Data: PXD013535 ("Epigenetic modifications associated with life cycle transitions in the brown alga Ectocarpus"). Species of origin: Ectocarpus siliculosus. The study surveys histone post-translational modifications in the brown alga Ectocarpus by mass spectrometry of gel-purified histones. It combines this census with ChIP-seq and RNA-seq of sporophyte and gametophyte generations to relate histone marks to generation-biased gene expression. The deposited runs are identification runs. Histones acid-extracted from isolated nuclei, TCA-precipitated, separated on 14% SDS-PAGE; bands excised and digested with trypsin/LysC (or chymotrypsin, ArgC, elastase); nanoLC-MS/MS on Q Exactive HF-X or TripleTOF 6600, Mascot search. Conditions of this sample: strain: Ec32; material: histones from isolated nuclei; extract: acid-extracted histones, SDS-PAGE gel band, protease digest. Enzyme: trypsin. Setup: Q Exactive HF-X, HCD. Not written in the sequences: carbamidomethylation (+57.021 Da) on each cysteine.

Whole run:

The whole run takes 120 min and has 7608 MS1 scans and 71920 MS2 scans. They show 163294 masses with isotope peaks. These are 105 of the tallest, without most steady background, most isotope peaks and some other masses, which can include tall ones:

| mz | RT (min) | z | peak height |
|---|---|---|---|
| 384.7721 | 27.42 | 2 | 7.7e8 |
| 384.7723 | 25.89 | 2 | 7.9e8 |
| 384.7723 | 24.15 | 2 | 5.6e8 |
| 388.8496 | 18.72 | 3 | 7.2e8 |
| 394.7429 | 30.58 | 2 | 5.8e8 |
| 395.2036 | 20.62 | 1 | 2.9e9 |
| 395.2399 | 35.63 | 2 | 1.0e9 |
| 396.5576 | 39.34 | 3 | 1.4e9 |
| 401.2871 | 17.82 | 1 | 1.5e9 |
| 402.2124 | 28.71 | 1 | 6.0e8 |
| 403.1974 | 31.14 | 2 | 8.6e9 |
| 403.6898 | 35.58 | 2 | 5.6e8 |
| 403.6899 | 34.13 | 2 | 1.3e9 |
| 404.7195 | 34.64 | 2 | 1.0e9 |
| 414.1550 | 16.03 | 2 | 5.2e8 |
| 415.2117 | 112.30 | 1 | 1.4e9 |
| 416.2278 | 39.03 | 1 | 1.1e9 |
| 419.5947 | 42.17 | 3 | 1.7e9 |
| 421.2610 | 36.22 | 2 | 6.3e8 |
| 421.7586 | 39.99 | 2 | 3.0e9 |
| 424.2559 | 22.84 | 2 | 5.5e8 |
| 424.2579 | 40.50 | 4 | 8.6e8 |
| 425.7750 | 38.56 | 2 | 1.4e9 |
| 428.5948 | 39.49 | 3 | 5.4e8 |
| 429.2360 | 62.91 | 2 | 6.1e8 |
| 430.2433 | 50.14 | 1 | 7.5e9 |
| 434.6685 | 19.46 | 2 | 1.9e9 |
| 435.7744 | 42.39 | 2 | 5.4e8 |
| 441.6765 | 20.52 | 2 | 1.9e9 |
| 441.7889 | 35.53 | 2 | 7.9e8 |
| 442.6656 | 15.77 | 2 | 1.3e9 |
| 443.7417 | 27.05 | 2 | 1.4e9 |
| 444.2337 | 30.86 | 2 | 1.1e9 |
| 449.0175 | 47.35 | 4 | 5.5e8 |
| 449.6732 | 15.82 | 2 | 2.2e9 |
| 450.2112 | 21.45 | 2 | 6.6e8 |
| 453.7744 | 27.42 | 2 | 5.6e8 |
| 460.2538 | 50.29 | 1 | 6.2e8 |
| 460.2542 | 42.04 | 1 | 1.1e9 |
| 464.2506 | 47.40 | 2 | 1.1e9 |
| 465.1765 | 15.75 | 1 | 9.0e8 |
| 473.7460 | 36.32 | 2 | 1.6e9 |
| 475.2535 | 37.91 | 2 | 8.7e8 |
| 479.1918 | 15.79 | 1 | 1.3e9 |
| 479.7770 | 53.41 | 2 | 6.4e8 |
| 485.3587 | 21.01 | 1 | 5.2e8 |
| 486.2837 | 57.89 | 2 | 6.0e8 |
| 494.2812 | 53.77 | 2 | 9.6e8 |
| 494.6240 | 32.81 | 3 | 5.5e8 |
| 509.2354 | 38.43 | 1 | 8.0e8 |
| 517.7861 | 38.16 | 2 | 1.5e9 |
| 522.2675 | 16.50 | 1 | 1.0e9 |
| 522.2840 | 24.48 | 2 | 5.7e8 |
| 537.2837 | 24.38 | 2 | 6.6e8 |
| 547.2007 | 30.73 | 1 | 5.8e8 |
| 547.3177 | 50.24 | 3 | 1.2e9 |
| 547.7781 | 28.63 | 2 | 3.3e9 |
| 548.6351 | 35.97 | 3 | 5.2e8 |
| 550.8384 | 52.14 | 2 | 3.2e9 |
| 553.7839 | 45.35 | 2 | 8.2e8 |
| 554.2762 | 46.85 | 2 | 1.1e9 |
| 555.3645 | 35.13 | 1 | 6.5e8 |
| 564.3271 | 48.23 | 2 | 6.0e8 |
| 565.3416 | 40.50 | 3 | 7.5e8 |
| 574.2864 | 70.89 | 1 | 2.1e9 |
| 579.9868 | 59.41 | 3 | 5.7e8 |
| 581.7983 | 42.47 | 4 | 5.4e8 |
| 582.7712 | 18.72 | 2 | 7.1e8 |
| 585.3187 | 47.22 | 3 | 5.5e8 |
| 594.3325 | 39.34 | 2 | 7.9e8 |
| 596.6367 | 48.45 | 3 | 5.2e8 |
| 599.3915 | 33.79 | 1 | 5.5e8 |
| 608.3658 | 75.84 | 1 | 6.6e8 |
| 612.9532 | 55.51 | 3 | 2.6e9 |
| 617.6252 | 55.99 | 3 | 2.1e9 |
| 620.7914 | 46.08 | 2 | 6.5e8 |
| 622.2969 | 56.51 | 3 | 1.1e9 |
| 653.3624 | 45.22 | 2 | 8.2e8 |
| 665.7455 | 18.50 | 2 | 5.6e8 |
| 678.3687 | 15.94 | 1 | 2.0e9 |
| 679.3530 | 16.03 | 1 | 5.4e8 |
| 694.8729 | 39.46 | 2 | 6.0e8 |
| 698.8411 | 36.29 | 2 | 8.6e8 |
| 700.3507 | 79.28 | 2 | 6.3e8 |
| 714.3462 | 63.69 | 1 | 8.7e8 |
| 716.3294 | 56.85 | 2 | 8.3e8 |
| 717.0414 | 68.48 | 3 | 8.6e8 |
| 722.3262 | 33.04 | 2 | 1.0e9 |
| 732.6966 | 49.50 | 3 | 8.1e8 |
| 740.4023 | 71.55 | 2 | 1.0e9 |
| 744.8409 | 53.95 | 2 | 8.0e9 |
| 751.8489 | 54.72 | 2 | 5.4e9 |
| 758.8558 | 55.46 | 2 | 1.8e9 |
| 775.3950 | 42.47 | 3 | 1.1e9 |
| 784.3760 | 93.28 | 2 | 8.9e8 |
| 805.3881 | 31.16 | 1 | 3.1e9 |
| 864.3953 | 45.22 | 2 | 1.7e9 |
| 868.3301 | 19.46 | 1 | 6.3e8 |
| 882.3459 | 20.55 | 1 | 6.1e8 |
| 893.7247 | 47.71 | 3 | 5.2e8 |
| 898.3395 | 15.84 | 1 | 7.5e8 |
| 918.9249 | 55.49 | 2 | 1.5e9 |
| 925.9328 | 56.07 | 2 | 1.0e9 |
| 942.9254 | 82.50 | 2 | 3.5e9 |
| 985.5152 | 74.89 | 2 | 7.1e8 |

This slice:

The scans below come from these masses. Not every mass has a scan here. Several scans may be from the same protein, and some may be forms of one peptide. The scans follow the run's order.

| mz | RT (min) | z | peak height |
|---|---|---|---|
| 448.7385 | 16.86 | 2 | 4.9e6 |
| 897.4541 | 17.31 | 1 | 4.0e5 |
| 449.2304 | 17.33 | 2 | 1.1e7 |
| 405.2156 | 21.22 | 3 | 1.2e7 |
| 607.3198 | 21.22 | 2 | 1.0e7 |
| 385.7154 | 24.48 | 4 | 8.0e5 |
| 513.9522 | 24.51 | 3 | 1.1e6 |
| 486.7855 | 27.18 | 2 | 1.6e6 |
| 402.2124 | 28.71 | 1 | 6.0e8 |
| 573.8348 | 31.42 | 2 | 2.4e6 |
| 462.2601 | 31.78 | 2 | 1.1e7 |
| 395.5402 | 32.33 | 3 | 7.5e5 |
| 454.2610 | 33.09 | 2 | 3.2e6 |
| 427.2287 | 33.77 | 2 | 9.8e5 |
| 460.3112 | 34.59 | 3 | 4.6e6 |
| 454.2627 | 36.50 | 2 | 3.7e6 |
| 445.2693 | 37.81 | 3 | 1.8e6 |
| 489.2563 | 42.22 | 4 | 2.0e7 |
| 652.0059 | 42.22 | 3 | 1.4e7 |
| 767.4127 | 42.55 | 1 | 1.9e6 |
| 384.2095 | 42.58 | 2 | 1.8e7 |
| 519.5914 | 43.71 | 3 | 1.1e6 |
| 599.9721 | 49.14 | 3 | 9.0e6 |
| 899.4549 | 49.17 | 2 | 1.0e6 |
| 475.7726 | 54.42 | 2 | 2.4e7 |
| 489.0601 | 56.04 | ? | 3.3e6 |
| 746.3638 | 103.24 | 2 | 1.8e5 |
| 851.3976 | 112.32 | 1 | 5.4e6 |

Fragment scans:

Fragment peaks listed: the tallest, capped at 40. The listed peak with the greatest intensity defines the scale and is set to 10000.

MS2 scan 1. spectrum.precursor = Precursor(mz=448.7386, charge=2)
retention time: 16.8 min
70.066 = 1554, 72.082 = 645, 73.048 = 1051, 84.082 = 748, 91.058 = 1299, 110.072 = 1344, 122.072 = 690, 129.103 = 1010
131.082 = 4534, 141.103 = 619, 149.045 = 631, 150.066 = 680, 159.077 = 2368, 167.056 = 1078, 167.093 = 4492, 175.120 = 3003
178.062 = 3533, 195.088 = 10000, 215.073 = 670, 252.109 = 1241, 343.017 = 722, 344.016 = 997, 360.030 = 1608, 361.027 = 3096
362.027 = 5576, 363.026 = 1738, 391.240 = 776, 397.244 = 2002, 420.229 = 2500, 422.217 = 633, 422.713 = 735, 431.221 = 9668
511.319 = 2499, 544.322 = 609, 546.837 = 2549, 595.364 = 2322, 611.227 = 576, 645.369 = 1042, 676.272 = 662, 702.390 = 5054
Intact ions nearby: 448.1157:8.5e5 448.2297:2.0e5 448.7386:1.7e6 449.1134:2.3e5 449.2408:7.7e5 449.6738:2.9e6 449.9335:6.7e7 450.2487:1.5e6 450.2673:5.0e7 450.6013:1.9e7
Interpretation: GHGTNGVVR
Reliability: 0.99
From: Ribosomal protein L35 (Esi_0391_0021, D7G033)
Fragment annotation: 72.08 V immonium, 110.07 H immonium, 167.09 a(2), 175.12 y(1), 195.09 b(2), 252.11 b(3), 420.23 y(8) 2+, 544.32 y(5), 645.37 y(6), 702.39 y(7)

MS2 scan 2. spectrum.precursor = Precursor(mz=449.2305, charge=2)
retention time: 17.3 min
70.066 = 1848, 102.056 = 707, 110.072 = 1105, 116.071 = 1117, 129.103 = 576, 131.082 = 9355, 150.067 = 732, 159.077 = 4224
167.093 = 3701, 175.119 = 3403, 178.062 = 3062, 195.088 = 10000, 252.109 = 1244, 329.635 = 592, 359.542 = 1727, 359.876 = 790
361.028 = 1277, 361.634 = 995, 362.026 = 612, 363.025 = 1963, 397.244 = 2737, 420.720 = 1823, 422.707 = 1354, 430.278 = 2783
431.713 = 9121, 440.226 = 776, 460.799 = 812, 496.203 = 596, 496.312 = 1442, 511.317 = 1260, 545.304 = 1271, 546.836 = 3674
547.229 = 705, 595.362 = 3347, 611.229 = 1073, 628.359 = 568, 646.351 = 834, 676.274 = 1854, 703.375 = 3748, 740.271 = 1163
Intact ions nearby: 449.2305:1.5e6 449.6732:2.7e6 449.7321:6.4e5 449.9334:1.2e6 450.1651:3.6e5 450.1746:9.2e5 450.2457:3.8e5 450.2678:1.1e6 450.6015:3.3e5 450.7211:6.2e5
Compared with scan 1, the neutral mass is about 0.98 Da heavier. Recurring here: that scan's b(2), b(3) and y(1). Moved by the same mass, divided by the ion's charge: scan 1's y(5) to 545.30, y(6) to 646.35, y(7) to 703.38, y(8) 2+ to 420.72.
Interpretation: GHGTN(+0.98)GVVR
Reliability: 0.99
From: Ribosomal protein L35 (Esi_0391_0021, D7G033)
Fragment annotation: 110.07 H immonium, 167.09 a(2), 175.12 y(1), 195.09 b(2), 252.11 b(3), 420.72 y(8) 2+, 430.28 y(4), 440.23 prec-H2O 2+, 545.30 y(5), 646.35 y(6), 703.38 y(7)

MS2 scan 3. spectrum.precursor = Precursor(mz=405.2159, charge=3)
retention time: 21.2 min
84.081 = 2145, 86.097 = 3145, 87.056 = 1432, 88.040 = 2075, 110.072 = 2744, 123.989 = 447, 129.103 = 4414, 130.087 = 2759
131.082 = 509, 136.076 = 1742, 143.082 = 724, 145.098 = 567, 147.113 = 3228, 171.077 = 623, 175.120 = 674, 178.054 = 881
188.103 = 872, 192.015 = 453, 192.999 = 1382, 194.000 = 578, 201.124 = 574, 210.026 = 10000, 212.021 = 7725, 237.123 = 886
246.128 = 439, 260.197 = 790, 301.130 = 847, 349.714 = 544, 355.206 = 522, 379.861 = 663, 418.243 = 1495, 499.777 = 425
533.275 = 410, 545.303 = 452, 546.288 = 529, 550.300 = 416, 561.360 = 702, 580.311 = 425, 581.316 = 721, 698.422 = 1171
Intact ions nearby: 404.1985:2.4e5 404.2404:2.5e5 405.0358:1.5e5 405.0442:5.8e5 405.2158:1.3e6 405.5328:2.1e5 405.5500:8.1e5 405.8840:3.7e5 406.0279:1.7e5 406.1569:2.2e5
Interpretation: NTYHHTSLIK
Reliability: 0.99
From: Ribosomal protein L35 (Esi_0391_0021, D7G033)
Fragment annotation: 84.08 K-NH3 immonium, 86.10 L/I immonium, 87.06 a(1), 110.07 H immonium, 129.10 y(1)-H2O, 130.09 y(1)-NH3, 136.08 Y immonium, 147.11 y(1), 188.10 a(2), 260.20 y(2), 349.71 y(6) 2+, 418.24 y(7) 2+, 499.78 y(8) 2+, 550.30 y(9) 2+, 561.36 y(5), 698.42 y(6)

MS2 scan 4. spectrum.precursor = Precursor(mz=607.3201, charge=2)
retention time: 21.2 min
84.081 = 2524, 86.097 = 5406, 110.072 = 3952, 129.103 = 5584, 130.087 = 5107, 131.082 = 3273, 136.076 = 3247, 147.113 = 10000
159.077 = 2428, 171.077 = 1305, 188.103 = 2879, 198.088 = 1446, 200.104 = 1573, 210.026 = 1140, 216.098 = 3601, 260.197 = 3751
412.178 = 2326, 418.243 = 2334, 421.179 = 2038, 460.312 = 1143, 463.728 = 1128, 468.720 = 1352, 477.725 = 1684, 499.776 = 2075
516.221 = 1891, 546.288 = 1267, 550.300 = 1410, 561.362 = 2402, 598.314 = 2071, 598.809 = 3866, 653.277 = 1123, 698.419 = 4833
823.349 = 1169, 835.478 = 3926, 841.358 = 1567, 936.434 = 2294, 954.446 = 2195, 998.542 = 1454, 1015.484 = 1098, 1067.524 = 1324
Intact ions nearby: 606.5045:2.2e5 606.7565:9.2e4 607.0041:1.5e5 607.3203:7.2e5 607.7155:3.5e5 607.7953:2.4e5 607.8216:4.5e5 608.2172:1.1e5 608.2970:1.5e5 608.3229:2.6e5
The same neutral mass as scan 3, at another charge and at about the same time. The peaks in common include scan 3's y(1), y(2), y(5), y(6), y(7) 2+, y(8) 2+ and y(9) 2+.
Interpretation: NTYHHTSLIK
Reliability: 0.99
From: Ribosomal protein L35 (Esi_0391_0021, D7G033)
Fragment annotation: 84.08 K-NH3 immonium, 86.10 L/I immonium, 110.07 H immonium, 129.10 y(1)-H2O, 130.09 y(1)-NH3, 136.08 Y immonium, 147.11 y(1), 188.10 a(2), 198.09 b(2)-H2O, 216.10 b(2), 260.20 y(2), 412.18 b(7)-H2O 2+, 418.24 y(7) 2+, 421.18 b(7) 2+, 460.31 y(4), 468.72 b(8)-H2O 2+, 477.73 b(8) 2+, 499.78 y(8) 2+, 516.22 b(4), 550.30 y(9) 2+, 561.36 y(5), 598.31 prec-H2O 2+, 598.81 prec-NH3 2+, 653.28 b(5), 698.42 y(6), 823.35 b(7)-H2O, 835.48 y(7), 841.36 b(7), 936.43 b(8)-H2O, 954.45 b(8), 998.54 y(8), 1067.52 b(9)

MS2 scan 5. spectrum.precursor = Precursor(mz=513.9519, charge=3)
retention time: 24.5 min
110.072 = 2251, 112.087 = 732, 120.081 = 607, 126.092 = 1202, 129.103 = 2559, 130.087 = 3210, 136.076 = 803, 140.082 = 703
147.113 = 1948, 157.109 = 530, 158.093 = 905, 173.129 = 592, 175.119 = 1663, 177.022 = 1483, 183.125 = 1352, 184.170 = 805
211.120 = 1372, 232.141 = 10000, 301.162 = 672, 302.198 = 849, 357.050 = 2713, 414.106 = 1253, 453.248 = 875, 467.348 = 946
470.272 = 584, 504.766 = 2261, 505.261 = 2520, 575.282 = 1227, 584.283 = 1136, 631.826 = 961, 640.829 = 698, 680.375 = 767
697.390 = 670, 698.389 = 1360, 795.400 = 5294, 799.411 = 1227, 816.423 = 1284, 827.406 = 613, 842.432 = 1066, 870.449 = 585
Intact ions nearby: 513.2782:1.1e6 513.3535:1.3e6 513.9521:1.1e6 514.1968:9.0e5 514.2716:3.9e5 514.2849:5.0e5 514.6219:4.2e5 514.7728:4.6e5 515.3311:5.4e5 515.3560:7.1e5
Against scan 4, the neutral mass is about 326.21 Da heavier. Recurring here: that scan's y(1). Moved by the same mass, divided by the ion's charge: scan 4's b(4) to 842.43 (b(7) here), b(7) 2+ to 584.28 (b(10) 2+ here), b(8) 2+ to 640.83 (b(11) 2+ here).
Interpretation: GLRNTYHHTSLIK
Reliability: 0.90
From: Ribosomal protein L35 (Esi_0391_0021, D7G033)
Fragment annotation: 110.07 H immonium, 112.09 R-NH3 immonium, 129.10 y(1)-H2O, 130.09 y(1)-NH3, 136.08 Y immonium, 147.11 y(1), 575.28 b(10)-H2O 2+, 584.28 b(10) 2+, 631.83 b(11)-H2O 2+, 640.83 b(11) 2+, 842.43 b(7)

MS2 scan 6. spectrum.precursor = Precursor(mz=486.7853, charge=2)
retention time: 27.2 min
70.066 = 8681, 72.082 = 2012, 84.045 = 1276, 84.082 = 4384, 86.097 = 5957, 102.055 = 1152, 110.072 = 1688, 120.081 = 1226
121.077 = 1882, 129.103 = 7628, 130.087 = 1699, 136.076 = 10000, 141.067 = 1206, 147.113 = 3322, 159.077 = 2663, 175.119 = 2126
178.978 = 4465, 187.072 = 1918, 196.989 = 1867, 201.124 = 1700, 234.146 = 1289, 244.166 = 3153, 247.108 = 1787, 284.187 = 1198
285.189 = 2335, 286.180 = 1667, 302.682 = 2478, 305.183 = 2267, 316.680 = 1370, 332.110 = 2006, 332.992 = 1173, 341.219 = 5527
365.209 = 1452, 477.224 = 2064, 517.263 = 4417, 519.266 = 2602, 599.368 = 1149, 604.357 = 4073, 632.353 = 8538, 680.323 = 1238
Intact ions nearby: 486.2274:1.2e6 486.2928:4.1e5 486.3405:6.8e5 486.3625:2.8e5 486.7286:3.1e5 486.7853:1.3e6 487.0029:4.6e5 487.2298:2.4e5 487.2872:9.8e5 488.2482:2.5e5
Interpretation: FRTNLPPK
Reliability: 0.60
Alternatives: something unlisted (0.40)
From: Ribosomal protein L35 (Esi_0391_0021, D7G033), if the peptide is right
Fragment annotation: 70.07 P immonium, 84.08 K-NH3 immonium, 86.10 L/I immonium, 120.08 F immonium, 129.10 y(1)-H2O, 130.09 y(1)-NH3, 147.11 y(1), 244.17 y(2), 316.68 b(5) 2+, 341.22 y(3), 365.21 b(6) 2+, 519.27 b(4), 604.36 a(5), 632.35 b(5)

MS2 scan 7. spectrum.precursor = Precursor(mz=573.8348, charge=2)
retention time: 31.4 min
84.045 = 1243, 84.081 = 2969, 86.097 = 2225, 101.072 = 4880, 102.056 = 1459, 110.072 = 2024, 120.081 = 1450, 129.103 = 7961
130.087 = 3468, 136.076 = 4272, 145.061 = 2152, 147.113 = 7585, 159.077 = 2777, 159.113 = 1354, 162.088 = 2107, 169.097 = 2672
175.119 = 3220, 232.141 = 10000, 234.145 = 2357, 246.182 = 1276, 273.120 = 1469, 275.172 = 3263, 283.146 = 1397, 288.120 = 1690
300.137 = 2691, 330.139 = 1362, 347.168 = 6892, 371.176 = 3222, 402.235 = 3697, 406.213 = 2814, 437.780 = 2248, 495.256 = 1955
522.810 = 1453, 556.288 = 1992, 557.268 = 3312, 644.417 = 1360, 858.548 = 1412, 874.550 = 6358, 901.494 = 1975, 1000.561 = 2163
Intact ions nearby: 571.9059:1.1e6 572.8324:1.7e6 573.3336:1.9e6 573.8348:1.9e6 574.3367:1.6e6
Interpretation: SGQPVRLYVK
Reliability: 0.90
From: Ribosomal protein L35 (Esi_0391_0021, D7G033)
Fragment annotation: 84.05 Q-NH3 immonium, 84.08 K-NH3 immonium, 86.10 L/I immonium, 101.07 Q immonium, 129.10 y(1)-H2O, 130.09 y(1)-NH3, 136.08 Y immonium, 145.06 b(2), 147.11 y(1), 246.18 y(2), 273.12 b(3), 437.78 y(7) 2+, 874.55 y(7), 901.49 b(8), 1000.56 b(9)

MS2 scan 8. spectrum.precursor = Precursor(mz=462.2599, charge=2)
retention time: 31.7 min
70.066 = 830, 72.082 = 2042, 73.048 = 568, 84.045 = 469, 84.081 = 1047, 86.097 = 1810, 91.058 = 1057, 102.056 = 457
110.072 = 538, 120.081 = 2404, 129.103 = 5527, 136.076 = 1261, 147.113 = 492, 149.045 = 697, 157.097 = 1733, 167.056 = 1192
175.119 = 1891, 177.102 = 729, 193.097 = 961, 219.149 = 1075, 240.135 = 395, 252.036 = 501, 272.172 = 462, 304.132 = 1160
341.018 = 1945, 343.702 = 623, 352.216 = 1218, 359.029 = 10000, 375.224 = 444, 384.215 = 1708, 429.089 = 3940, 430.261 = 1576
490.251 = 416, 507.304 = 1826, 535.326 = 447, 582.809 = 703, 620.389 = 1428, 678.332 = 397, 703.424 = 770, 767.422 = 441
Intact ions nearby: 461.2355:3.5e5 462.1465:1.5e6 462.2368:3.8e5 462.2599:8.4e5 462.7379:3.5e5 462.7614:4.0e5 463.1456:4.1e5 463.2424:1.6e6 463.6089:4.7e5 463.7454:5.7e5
Interpretation: GVM(+15.99)LGFKR
Reliability: 0.99
From: Ribosomal protein L35 (Esi_0391_0021, D7G033)
Fragment annotation: 72.08 V immonium, 84.08 K-NH3 immonium, 86.10 L/I immonium, 120.08 F immonium, 129.10 a(2), 157.10 b(2), 175.12 y(1), 240.14 b(3)-CH4SO, 304.13 b(3), 352.22 y(6)-CH4SO 2+, 384.22 y(6) 2+, 430.26 prec-CH4SO 2+, 507.30 y(4), 620.39 y(5), 703.42 y(6)-CH4SO, 767.42 y(6)

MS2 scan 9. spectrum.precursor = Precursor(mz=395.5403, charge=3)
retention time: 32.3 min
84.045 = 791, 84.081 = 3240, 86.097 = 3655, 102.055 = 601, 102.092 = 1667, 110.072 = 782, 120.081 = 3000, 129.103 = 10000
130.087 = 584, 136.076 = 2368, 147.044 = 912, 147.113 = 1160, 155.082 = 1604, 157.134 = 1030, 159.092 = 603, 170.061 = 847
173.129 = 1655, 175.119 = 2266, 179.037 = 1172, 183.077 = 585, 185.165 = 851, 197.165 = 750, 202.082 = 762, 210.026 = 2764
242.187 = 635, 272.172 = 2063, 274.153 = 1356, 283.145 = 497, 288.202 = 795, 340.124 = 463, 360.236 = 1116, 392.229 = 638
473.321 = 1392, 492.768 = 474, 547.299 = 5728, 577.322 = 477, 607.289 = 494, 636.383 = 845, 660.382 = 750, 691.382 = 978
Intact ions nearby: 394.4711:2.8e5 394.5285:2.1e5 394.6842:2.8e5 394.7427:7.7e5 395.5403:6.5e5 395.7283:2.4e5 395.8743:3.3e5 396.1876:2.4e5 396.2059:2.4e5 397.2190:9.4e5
Interpretation: EASNFYLGKR
Reliability: 0.99
From: Ribosomal protein L35 (Esi_0391_0021, D7G033)
Fragment annotation: 84.05 E-H2O immonium, 84.08 K-NH3 immonium, 86.10 L/I immonium, 102.06 a(1), 120.08 F immonium, 136.08 Y immonium, 175.12 y(1), 183.08 b(2)-H2O, 360.24 y(3), 392.23 y(6) 2+, 473.32 y(4), 492.77 y(8) 2+, 636.38 y(5)

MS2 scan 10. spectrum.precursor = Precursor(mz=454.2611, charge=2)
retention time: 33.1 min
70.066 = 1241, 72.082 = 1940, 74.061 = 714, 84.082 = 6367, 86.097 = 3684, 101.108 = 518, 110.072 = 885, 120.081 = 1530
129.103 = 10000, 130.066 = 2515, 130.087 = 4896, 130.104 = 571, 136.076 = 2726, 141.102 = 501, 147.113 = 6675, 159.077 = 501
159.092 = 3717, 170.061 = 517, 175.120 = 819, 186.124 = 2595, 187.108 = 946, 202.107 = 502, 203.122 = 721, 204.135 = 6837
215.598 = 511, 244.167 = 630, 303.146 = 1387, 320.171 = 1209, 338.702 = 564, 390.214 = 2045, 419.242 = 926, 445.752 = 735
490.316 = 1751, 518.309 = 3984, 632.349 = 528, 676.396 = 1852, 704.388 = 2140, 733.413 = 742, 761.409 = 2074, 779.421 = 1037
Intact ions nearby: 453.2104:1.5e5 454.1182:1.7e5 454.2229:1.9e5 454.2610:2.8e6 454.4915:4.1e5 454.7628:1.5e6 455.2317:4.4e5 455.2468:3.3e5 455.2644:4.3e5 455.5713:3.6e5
Interpretation: YRVVWGK
Reliability: 0.99
From: Ribosomal protein L35 (Esi_0391_0021, D7G033)
Fragment annotation: 72.08 V immonium, 84.08 K-NH3 immonium, 101.11 K immonium, 129.10 y(1)-H2O, 130.09 y(1)-NH3, 130.10 y(1)-H2O M+1, 136.08 Y immonium, 147.11 y(1), 159.09 W immonium, 186.12 y(2)-H2O, 187.11 y(2)-NH3, 204.14 y(2), 303.15 b(2)-NH3, 320.17 b(2), 390.21 y(3), 419.24 b(3), 445.75 prec-NH3 2+, 490.32 a(4), 518.31 b(4), 676.40 a(5), 704.39 b(5), 733.41 a(6), 761.41 b(6)

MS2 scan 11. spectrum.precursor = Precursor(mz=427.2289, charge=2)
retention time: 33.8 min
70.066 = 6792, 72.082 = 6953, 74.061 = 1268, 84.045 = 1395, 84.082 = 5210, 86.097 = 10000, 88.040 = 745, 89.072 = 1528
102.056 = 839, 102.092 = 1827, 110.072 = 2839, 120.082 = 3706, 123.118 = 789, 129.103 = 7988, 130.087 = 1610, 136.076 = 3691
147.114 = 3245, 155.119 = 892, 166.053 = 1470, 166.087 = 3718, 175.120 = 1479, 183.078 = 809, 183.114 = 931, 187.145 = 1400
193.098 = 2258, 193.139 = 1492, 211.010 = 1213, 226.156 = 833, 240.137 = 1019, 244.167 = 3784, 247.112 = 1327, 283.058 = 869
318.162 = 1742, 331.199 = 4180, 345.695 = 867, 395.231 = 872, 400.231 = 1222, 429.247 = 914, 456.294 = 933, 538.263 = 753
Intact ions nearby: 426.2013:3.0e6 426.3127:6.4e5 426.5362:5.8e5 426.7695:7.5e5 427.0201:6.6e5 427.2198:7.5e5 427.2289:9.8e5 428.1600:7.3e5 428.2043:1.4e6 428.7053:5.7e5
Interpretation: VM(+15.99)LYPSK
Reliability: 0.85
Alternatives: something unlisted (0.15)
From: Ribosomal protein L35 (Esi_0391_0021, D7G033)
Fragment annotation: 70.07 P immonium, 72.08 V immonium, 84.08 K-NH3 immonium, 86.10 L/I immonium, 129.10 y(1)-H2O, 130.09 y(1)-NH3, 136.08 Y immonium, 147.11 y(1), 183.11 b(2)-CH4SO, 247.11 b(2), 331.20 y(3), 395.23 prec-CH4SO 2+

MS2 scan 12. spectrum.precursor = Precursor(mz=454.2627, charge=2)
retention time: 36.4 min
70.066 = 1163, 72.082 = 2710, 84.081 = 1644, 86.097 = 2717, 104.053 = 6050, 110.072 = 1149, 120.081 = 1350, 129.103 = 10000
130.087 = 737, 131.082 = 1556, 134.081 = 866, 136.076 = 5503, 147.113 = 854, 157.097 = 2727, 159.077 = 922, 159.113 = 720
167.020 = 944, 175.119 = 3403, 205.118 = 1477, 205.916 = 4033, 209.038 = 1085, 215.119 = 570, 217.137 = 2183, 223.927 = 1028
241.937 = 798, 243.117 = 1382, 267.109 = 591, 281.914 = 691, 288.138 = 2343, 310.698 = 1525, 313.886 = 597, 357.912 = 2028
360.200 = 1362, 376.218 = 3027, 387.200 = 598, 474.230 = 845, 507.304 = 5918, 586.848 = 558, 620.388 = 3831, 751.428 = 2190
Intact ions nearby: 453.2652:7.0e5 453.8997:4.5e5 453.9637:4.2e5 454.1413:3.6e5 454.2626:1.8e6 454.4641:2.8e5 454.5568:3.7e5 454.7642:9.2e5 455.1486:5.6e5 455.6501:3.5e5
Relative to scan 8, the neutral mass is about 15.99 Da lighter. Recurring here: scan 8's b(2), y(1), y(4) and y(5). Shifted by that mass, divided by the ion's charge: scan 8's b(3) to 288.14, y(6) to 751.43, y(6) 2+ to 376.22.
Interpretation: GVMLGFKR
Reliability: 0.98
From: Ribosomal protein L35 (Esi_0391_0021, D7G033)
Fragment annotation: 72.08 V immonium, 84.08 K-NH3 immonium, 86.10 L/I immonium, 104.05 M immonium, 120.08 F immonium, 129.10 a(2), 157.10 b(2), 175.12 y(1), 288.14 b(3), 310.70 y(5) 2+, 376.22 y(6) 2+, 507.30 y(4), 620.39 y(5), 751.43 y(6)

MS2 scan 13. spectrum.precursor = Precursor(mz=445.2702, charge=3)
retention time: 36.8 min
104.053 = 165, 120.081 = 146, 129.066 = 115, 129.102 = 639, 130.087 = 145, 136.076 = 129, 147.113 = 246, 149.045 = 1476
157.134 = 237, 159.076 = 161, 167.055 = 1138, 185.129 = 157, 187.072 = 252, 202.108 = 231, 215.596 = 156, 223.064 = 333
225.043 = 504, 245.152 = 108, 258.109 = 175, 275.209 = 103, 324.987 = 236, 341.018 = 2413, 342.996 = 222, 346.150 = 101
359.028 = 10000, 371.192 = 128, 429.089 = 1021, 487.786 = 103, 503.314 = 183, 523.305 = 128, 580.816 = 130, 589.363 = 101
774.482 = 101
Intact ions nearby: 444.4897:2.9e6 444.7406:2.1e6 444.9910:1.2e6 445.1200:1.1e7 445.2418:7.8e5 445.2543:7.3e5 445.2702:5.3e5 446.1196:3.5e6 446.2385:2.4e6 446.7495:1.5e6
Interpretation: TNLPPKAIGAPVR
Reliability: 0.60
Alternatives: something unlisted (0.40)
From: Ribosomal protein L35 (Esi_0391_0021, D7G033), if the peptide is right
Fragment annotation: 503.31 y(10) 2+

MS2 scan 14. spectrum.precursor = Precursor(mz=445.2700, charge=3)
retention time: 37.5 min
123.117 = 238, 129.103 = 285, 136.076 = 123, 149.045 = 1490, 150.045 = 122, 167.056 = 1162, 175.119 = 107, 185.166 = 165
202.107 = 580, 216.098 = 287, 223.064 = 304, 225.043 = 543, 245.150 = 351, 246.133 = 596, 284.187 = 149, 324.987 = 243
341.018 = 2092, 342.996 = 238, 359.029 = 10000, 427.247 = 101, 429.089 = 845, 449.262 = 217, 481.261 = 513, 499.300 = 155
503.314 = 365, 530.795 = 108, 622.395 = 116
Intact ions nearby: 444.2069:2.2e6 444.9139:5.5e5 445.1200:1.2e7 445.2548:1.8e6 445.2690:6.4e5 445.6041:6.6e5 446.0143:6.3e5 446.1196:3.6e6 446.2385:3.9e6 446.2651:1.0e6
Interpretation: TNLPPKAIGAPVR
Reliability: 0.90
From: Ribosomal protein L35 (Esi_0391_0021, D7G033)
Fragment annotation: 175.12 y(1), 216.10 b(2), 499.30 y(5), 503.31 y(10) 2+

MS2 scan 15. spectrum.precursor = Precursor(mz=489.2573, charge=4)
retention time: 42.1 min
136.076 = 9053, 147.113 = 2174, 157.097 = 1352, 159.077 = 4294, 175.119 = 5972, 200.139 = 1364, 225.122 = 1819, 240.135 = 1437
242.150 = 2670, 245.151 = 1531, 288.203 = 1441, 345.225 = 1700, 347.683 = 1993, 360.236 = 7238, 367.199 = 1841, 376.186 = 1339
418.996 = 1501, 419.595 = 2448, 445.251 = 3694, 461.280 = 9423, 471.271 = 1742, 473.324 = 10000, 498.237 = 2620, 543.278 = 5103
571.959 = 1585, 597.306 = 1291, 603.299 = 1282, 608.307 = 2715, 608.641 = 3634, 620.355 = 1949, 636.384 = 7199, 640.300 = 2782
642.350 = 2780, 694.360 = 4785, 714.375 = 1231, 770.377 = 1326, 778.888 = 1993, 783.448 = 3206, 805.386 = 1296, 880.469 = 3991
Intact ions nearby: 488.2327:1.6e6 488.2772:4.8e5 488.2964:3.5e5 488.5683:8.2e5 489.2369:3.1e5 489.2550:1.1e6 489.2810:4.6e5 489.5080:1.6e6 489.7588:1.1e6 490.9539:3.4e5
Compared with scan 9, the neutral mass is about 769.40 Da heavier. Shared peaks include that scan's y(1), y(3), y(4) and y(5).
Interpretation: IQGVEDKEASNFYLGKR
Reliability: 0.99
From: Ribosomal protein L35 (Esi_0391_0021, D7G033)
Fragment annotation: 136.08 Y immonium, 157.10 internal GV, 159.08 internal AS, 175.12 y(1), 225.12 b(2)-NH3, 242.15 b(2), 360.24 y(3), 473.32 y(4), 636.38 y(5), 714.38 y(12) 2+, 770.38 y(13)-NH3 2+, 778.89 y(13) 2+, 783.45 y(6), 880.47 y(7)-NH3

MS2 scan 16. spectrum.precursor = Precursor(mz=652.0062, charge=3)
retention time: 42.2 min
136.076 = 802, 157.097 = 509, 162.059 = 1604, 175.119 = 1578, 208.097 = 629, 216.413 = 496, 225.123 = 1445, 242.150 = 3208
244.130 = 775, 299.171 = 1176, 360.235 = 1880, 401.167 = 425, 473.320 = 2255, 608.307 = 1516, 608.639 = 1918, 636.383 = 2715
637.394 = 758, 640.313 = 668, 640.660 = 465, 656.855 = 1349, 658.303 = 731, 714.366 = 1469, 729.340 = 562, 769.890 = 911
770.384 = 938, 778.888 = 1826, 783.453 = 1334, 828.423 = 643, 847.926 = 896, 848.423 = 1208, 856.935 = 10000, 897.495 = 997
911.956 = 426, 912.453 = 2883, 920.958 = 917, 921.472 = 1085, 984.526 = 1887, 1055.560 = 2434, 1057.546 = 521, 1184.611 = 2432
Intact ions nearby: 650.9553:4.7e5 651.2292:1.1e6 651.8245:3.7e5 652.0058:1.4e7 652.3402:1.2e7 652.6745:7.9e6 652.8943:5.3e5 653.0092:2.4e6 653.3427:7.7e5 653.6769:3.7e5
The same neutral mass as scan 15, at another charge and at about the same time. The peaks in common include that scan's b(2), y(1), y(3), y(4), y(5), y(6), y(12) 2+ and y(13) 2+.
Interpretation: IQGVEDKEASNFYLGKR
Reliability: 0.99
From: Ribosomal protein L35 (Esi_0391_0021, D7G033)
Fragment annotation: 136.08 Y immonium, 157.10 internal GV, 175.12 y(1), 225.12 b(2)-NH3, 242.15 b(2), 244.13 internal DK, 299.17 b(3), 360.24 y(3), 401.17 internal GVED, 473.32 y(4), 636.38 y(5), 656.86 y(11) 2+, 714.37 y(12) 2+, 769.89 y(13)-H2O 2+, 778.89 y(13) 2+, 783.45 y(6), 828.42 y(14) 2+, 847.93 y(15)-H2O 2+, 848.42 y(15)-NH3 2+, 856.94 y(15) 2+, 897.50 y(7), 911.96 y(16)-H2O 2+, 912.45 y(16)-NH3 2+, 920.96 y(16) 2+, 984.53 y(8), 1055.56 y(9), 1184.61 y(10)

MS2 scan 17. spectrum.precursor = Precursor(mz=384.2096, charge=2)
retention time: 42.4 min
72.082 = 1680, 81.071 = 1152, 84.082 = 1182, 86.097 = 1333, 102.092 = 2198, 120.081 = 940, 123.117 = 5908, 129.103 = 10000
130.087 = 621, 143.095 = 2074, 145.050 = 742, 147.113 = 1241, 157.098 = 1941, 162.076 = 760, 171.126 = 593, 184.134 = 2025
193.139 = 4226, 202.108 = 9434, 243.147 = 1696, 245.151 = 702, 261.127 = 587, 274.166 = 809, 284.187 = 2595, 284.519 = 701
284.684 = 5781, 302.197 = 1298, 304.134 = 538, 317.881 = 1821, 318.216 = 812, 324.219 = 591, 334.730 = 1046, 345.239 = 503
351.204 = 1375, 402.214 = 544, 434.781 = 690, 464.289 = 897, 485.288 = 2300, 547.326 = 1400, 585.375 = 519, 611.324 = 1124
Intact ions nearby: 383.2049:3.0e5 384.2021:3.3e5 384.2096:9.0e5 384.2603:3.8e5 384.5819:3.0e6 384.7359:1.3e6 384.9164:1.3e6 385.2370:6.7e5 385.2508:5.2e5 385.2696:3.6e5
Relative to scan 8, the neutral mass is about 156.10 Da lighter. Shared peaks include that scan's b(2) and b(3). Shifted by that mass: scan 8's y(4) to 351.20 (y(3) here), y(5) to 464.29 (y(4) here), y(6) to 611.32 (y(5) here).
Interpretation: GVM(+15.99)LGFK
Reliability: 0.98
From: Ribosomal protein L35 (Esi_0391_0021, D7G033)
Fragment annotation: 72.08 V immonium, 84.08 K-NH3 immonium, 86.10 L/I immonium, 120.08 F immonium, 129.10 a(2), 130.09 y(1)-NH3, 147.11 y(1), 157.10 b(2), 304.13 b(3), 351.20 y(3), 464.29 y(4), 547.33 y(5)-CH4SO, 611.32 y(5)

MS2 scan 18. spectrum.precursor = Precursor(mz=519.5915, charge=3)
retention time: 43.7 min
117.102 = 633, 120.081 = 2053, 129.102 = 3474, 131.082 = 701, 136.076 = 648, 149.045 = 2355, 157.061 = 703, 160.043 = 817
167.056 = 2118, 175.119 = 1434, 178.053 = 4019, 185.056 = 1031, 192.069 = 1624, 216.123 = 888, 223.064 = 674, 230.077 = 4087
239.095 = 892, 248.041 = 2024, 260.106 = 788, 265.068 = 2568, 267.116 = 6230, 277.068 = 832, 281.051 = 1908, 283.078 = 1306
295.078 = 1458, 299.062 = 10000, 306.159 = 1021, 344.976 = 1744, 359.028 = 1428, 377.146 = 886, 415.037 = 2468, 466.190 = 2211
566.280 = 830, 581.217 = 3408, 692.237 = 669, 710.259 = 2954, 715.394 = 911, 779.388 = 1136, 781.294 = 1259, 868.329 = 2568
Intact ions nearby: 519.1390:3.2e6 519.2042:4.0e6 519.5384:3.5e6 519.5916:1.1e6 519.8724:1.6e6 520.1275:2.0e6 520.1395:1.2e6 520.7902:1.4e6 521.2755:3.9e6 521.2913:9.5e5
Interpretation: GVEDKEASNFYLGK
Reliability: 0.50
Alternatives: something unlisted (0.50)
From: Ribosomal protein L35 (Esi_0391_0021, D7G033), if the peptide is right
Fragment annotation: 120.08 F immonium, 129.10 a(2), 136.08 Y immonium

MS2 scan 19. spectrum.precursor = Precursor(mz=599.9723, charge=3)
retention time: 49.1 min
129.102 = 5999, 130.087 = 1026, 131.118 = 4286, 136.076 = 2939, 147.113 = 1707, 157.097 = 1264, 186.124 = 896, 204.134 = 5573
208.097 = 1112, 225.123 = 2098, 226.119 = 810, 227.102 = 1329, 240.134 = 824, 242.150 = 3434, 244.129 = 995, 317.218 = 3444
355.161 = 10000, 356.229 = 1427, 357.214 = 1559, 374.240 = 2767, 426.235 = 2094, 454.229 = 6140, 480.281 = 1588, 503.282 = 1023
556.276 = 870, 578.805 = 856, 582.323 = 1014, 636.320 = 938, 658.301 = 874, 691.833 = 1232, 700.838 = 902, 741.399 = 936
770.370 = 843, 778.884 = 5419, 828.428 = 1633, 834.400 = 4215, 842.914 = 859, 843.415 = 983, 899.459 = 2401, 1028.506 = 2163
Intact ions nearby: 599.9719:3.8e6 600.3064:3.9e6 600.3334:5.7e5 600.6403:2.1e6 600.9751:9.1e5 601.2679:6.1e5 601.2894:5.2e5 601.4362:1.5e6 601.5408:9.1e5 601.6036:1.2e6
Against scan 16, this peptide measures about 156.10 Da lighter. Shared peaks include scan 16's b(2). Shifted by that mass: scan 16's y(3) to 204.13 (y(2) here), y(4) to 317.22 (y(3) here), y(5) to 480.28 (y(4) here), y(7) to 741.40 (y(6) here), y(8) to 828.43 (y(7) here).
Interpretation: IQGVEDKEASNFYLGK
Reliability: 0.99
From: Ribosomal protein L35 (Esi_0391_0021, D7G033)
Fragment annotation: 129.10 y(1)-H2O, 130.09 y(1)-NH3, 136.08 Y immonium, 147.11 y(1), 157.10 internal GV, 186.12 y(2)-H2O, 204.13 y(2), 225.12 b(2)-NH3, 242.15 b(2), 244.13 internal DK, 317.22 y(3), 480.28 y(4), 578.81 y(10) 2+, 636.32 y(11) 2+, 691.83 y(12)-H2O 2+, 700.84 y(12) 2+, 741.40 y(6), 770.37 y(14)-NH3 2+, 778.88 y(14) 2+, 828.43 y(7), 834.40 y(15)-NH3 2+, 842.91 y(15) 2+, 843.42 y(15) 2+ M+1, 899.46 prec 2+, 1028.51 y(9)

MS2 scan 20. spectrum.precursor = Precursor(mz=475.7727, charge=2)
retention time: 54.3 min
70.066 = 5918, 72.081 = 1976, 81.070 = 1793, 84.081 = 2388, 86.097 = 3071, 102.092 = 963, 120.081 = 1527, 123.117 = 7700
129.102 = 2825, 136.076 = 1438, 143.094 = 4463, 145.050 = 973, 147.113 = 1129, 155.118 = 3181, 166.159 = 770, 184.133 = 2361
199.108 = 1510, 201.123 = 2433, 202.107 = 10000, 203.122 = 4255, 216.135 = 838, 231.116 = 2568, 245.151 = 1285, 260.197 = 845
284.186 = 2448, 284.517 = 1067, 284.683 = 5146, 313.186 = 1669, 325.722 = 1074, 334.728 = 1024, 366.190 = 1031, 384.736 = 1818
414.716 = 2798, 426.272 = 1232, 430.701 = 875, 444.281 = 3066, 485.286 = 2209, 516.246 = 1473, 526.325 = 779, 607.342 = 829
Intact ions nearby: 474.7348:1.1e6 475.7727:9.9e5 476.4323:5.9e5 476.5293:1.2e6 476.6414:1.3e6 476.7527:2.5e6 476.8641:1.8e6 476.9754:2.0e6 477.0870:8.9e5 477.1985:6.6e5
Interpretation: VMLYPSKI
Reliability: 0.98
From: Ribosomal protein L35 (Esi_0391_0021, D7G033)
Fragment annotation: 70.07 P immonium, 72.08 V immonium, 84.08 K-NH3 immonium, 86.10 L/I immonium, 136.08 Y immonium, 203.12 a(2), 231.12 b(2), 260.20 y(2), 313.19 internal PSK, 426.27 y(4)-H2O, 444.28 y(4), 607.34 y(5)

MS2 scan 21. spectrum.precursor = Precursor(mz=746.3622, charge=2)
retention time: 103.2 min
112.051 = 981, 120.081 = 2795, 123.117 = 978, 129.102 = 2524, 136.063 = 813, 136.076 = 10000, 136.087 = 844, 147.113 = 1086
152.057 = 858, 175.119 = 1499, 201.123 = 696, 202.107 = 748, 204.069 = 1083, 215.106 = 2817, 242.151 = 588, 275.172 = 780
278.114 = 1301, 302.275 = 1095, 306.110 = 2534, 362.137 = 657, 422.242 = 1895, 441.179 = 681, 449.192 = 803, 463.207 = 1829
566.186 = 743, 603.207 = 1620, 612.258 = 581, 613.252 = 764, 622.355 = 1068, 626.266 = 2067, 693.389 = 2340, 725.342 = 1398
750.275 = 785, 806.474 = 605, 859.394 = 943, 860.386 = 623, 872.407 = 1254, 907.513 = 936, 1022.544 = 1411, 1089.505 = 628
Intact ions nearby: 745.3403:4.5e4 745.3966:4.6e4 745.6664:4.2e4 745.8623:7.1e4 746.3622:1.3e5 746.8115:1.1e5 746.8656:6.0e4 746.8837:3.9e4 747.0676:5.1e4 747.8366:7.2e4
Interpretation: none found

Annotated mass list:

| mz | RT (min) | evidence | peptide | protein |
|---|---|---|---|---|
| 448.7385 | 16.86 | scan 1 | GHGTNGVVR | Ribosomal protein L35 (D7G033) |
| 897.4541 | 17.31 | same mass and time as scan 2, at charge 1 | GHGTN(+0.98)GVVR | Ribosomal protein L35 (D7G033) |
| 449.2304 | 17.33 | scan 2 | GHGTN(+0.98)GVVR | Ribosomal protein L35 (D7G033) |
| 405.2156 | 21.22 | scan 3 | NTYHHTSLIK | Ribosomal protein L35 (D7G033) |
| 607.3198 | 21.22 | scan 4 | NTYHHTSLIK | Ribosomal protein L35 (D7G033) |
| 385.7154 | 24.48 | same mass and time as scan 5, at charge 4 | GLRNTYHHTSLIK | Ribosomal protein L35 (D7G033) |
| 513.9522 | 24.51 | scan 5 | GLRNTYHHTSLIK | Ribosomal protein L35 (D7G033) |
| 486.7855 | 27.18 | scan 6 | FRTNLPPK (uncertain) | Ribosomal protein L35 (D7G033), if the peptide is right |
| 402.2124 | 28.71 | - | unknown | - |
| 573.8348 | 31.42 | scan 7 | SGQPVRLYVK | Ribosomal protein L35 (D7G033) |
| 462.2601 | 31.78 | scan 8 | GVM(+15.99)LGFKR | Ribosomal protein L35 (D7G033) |
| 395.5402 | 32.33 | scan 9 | EASNFYLGKR | Ribosomal protein L35 (D7G033) |
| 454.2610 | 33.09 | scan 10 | YRVVWGK | Ribosomal protein L35 (D7G033) |
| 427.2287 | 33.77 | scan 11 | VM(+15.99)LYPSK | Ribosomal protein L35 (D7G033) |
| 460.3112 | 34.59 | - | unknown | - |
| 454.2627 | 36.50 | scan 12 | GVMLGFKR | Ribosomal protein L35 (D7G033) |
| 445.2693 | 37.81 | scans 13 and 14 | TNLPPKAIGAPVR | Ribosomal protein L35 (D7G033) |
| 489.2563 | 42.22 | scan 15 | IQGVEDKEASNFYLGKR | Ribosomal protein L35 (D7G033) |
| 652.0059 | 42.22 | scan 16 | IQGVEDKEASNFYLGKR | Ribosomal protein L35 (D7G033) |
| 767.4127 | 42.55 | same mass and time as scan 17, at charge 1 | GVM(+15.99)LGFK | Ribosomal protein L35 (D7G033) |
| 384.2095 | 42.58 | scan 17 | GVM(+15.99)LGFK | Ribosomal protein L35 (D7G033) |
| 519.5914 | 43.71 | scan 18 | GVEDKEASNFYLGK (uncertain) | Ribosomal protein L35 (D7G033), if the peptide is right |
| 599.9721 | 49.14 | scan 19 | IQGVEDKEASNFYLGK | Ribosomal protein L35 (D7G033) |
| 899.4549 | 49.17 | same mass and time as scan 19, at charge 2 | IQGVEDKEASNFYLGK | Ribosomal protein L35 (D7G033) |
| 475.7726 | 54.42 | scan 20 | VMLYPSKI | Ribosomal protein L35 (D7G033) |
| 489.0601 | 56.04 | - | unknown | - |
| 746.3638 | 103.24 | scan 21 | unknown | - |
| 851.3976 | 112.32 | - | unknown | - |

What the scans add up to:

- Scans 1, 2, 3, 4, 5, 7, 8, 9, 10, 11, 12, 14, 15, 16, 17, 19 and 20: 13 peptides of Ribosomal protein L35 (Esi_0391_0021, D7G033). These scans cover residues 50-97, 113-119, 123-131 and 136-156 of its 156 residues. Scans 6, 13 and 18 may belong here too.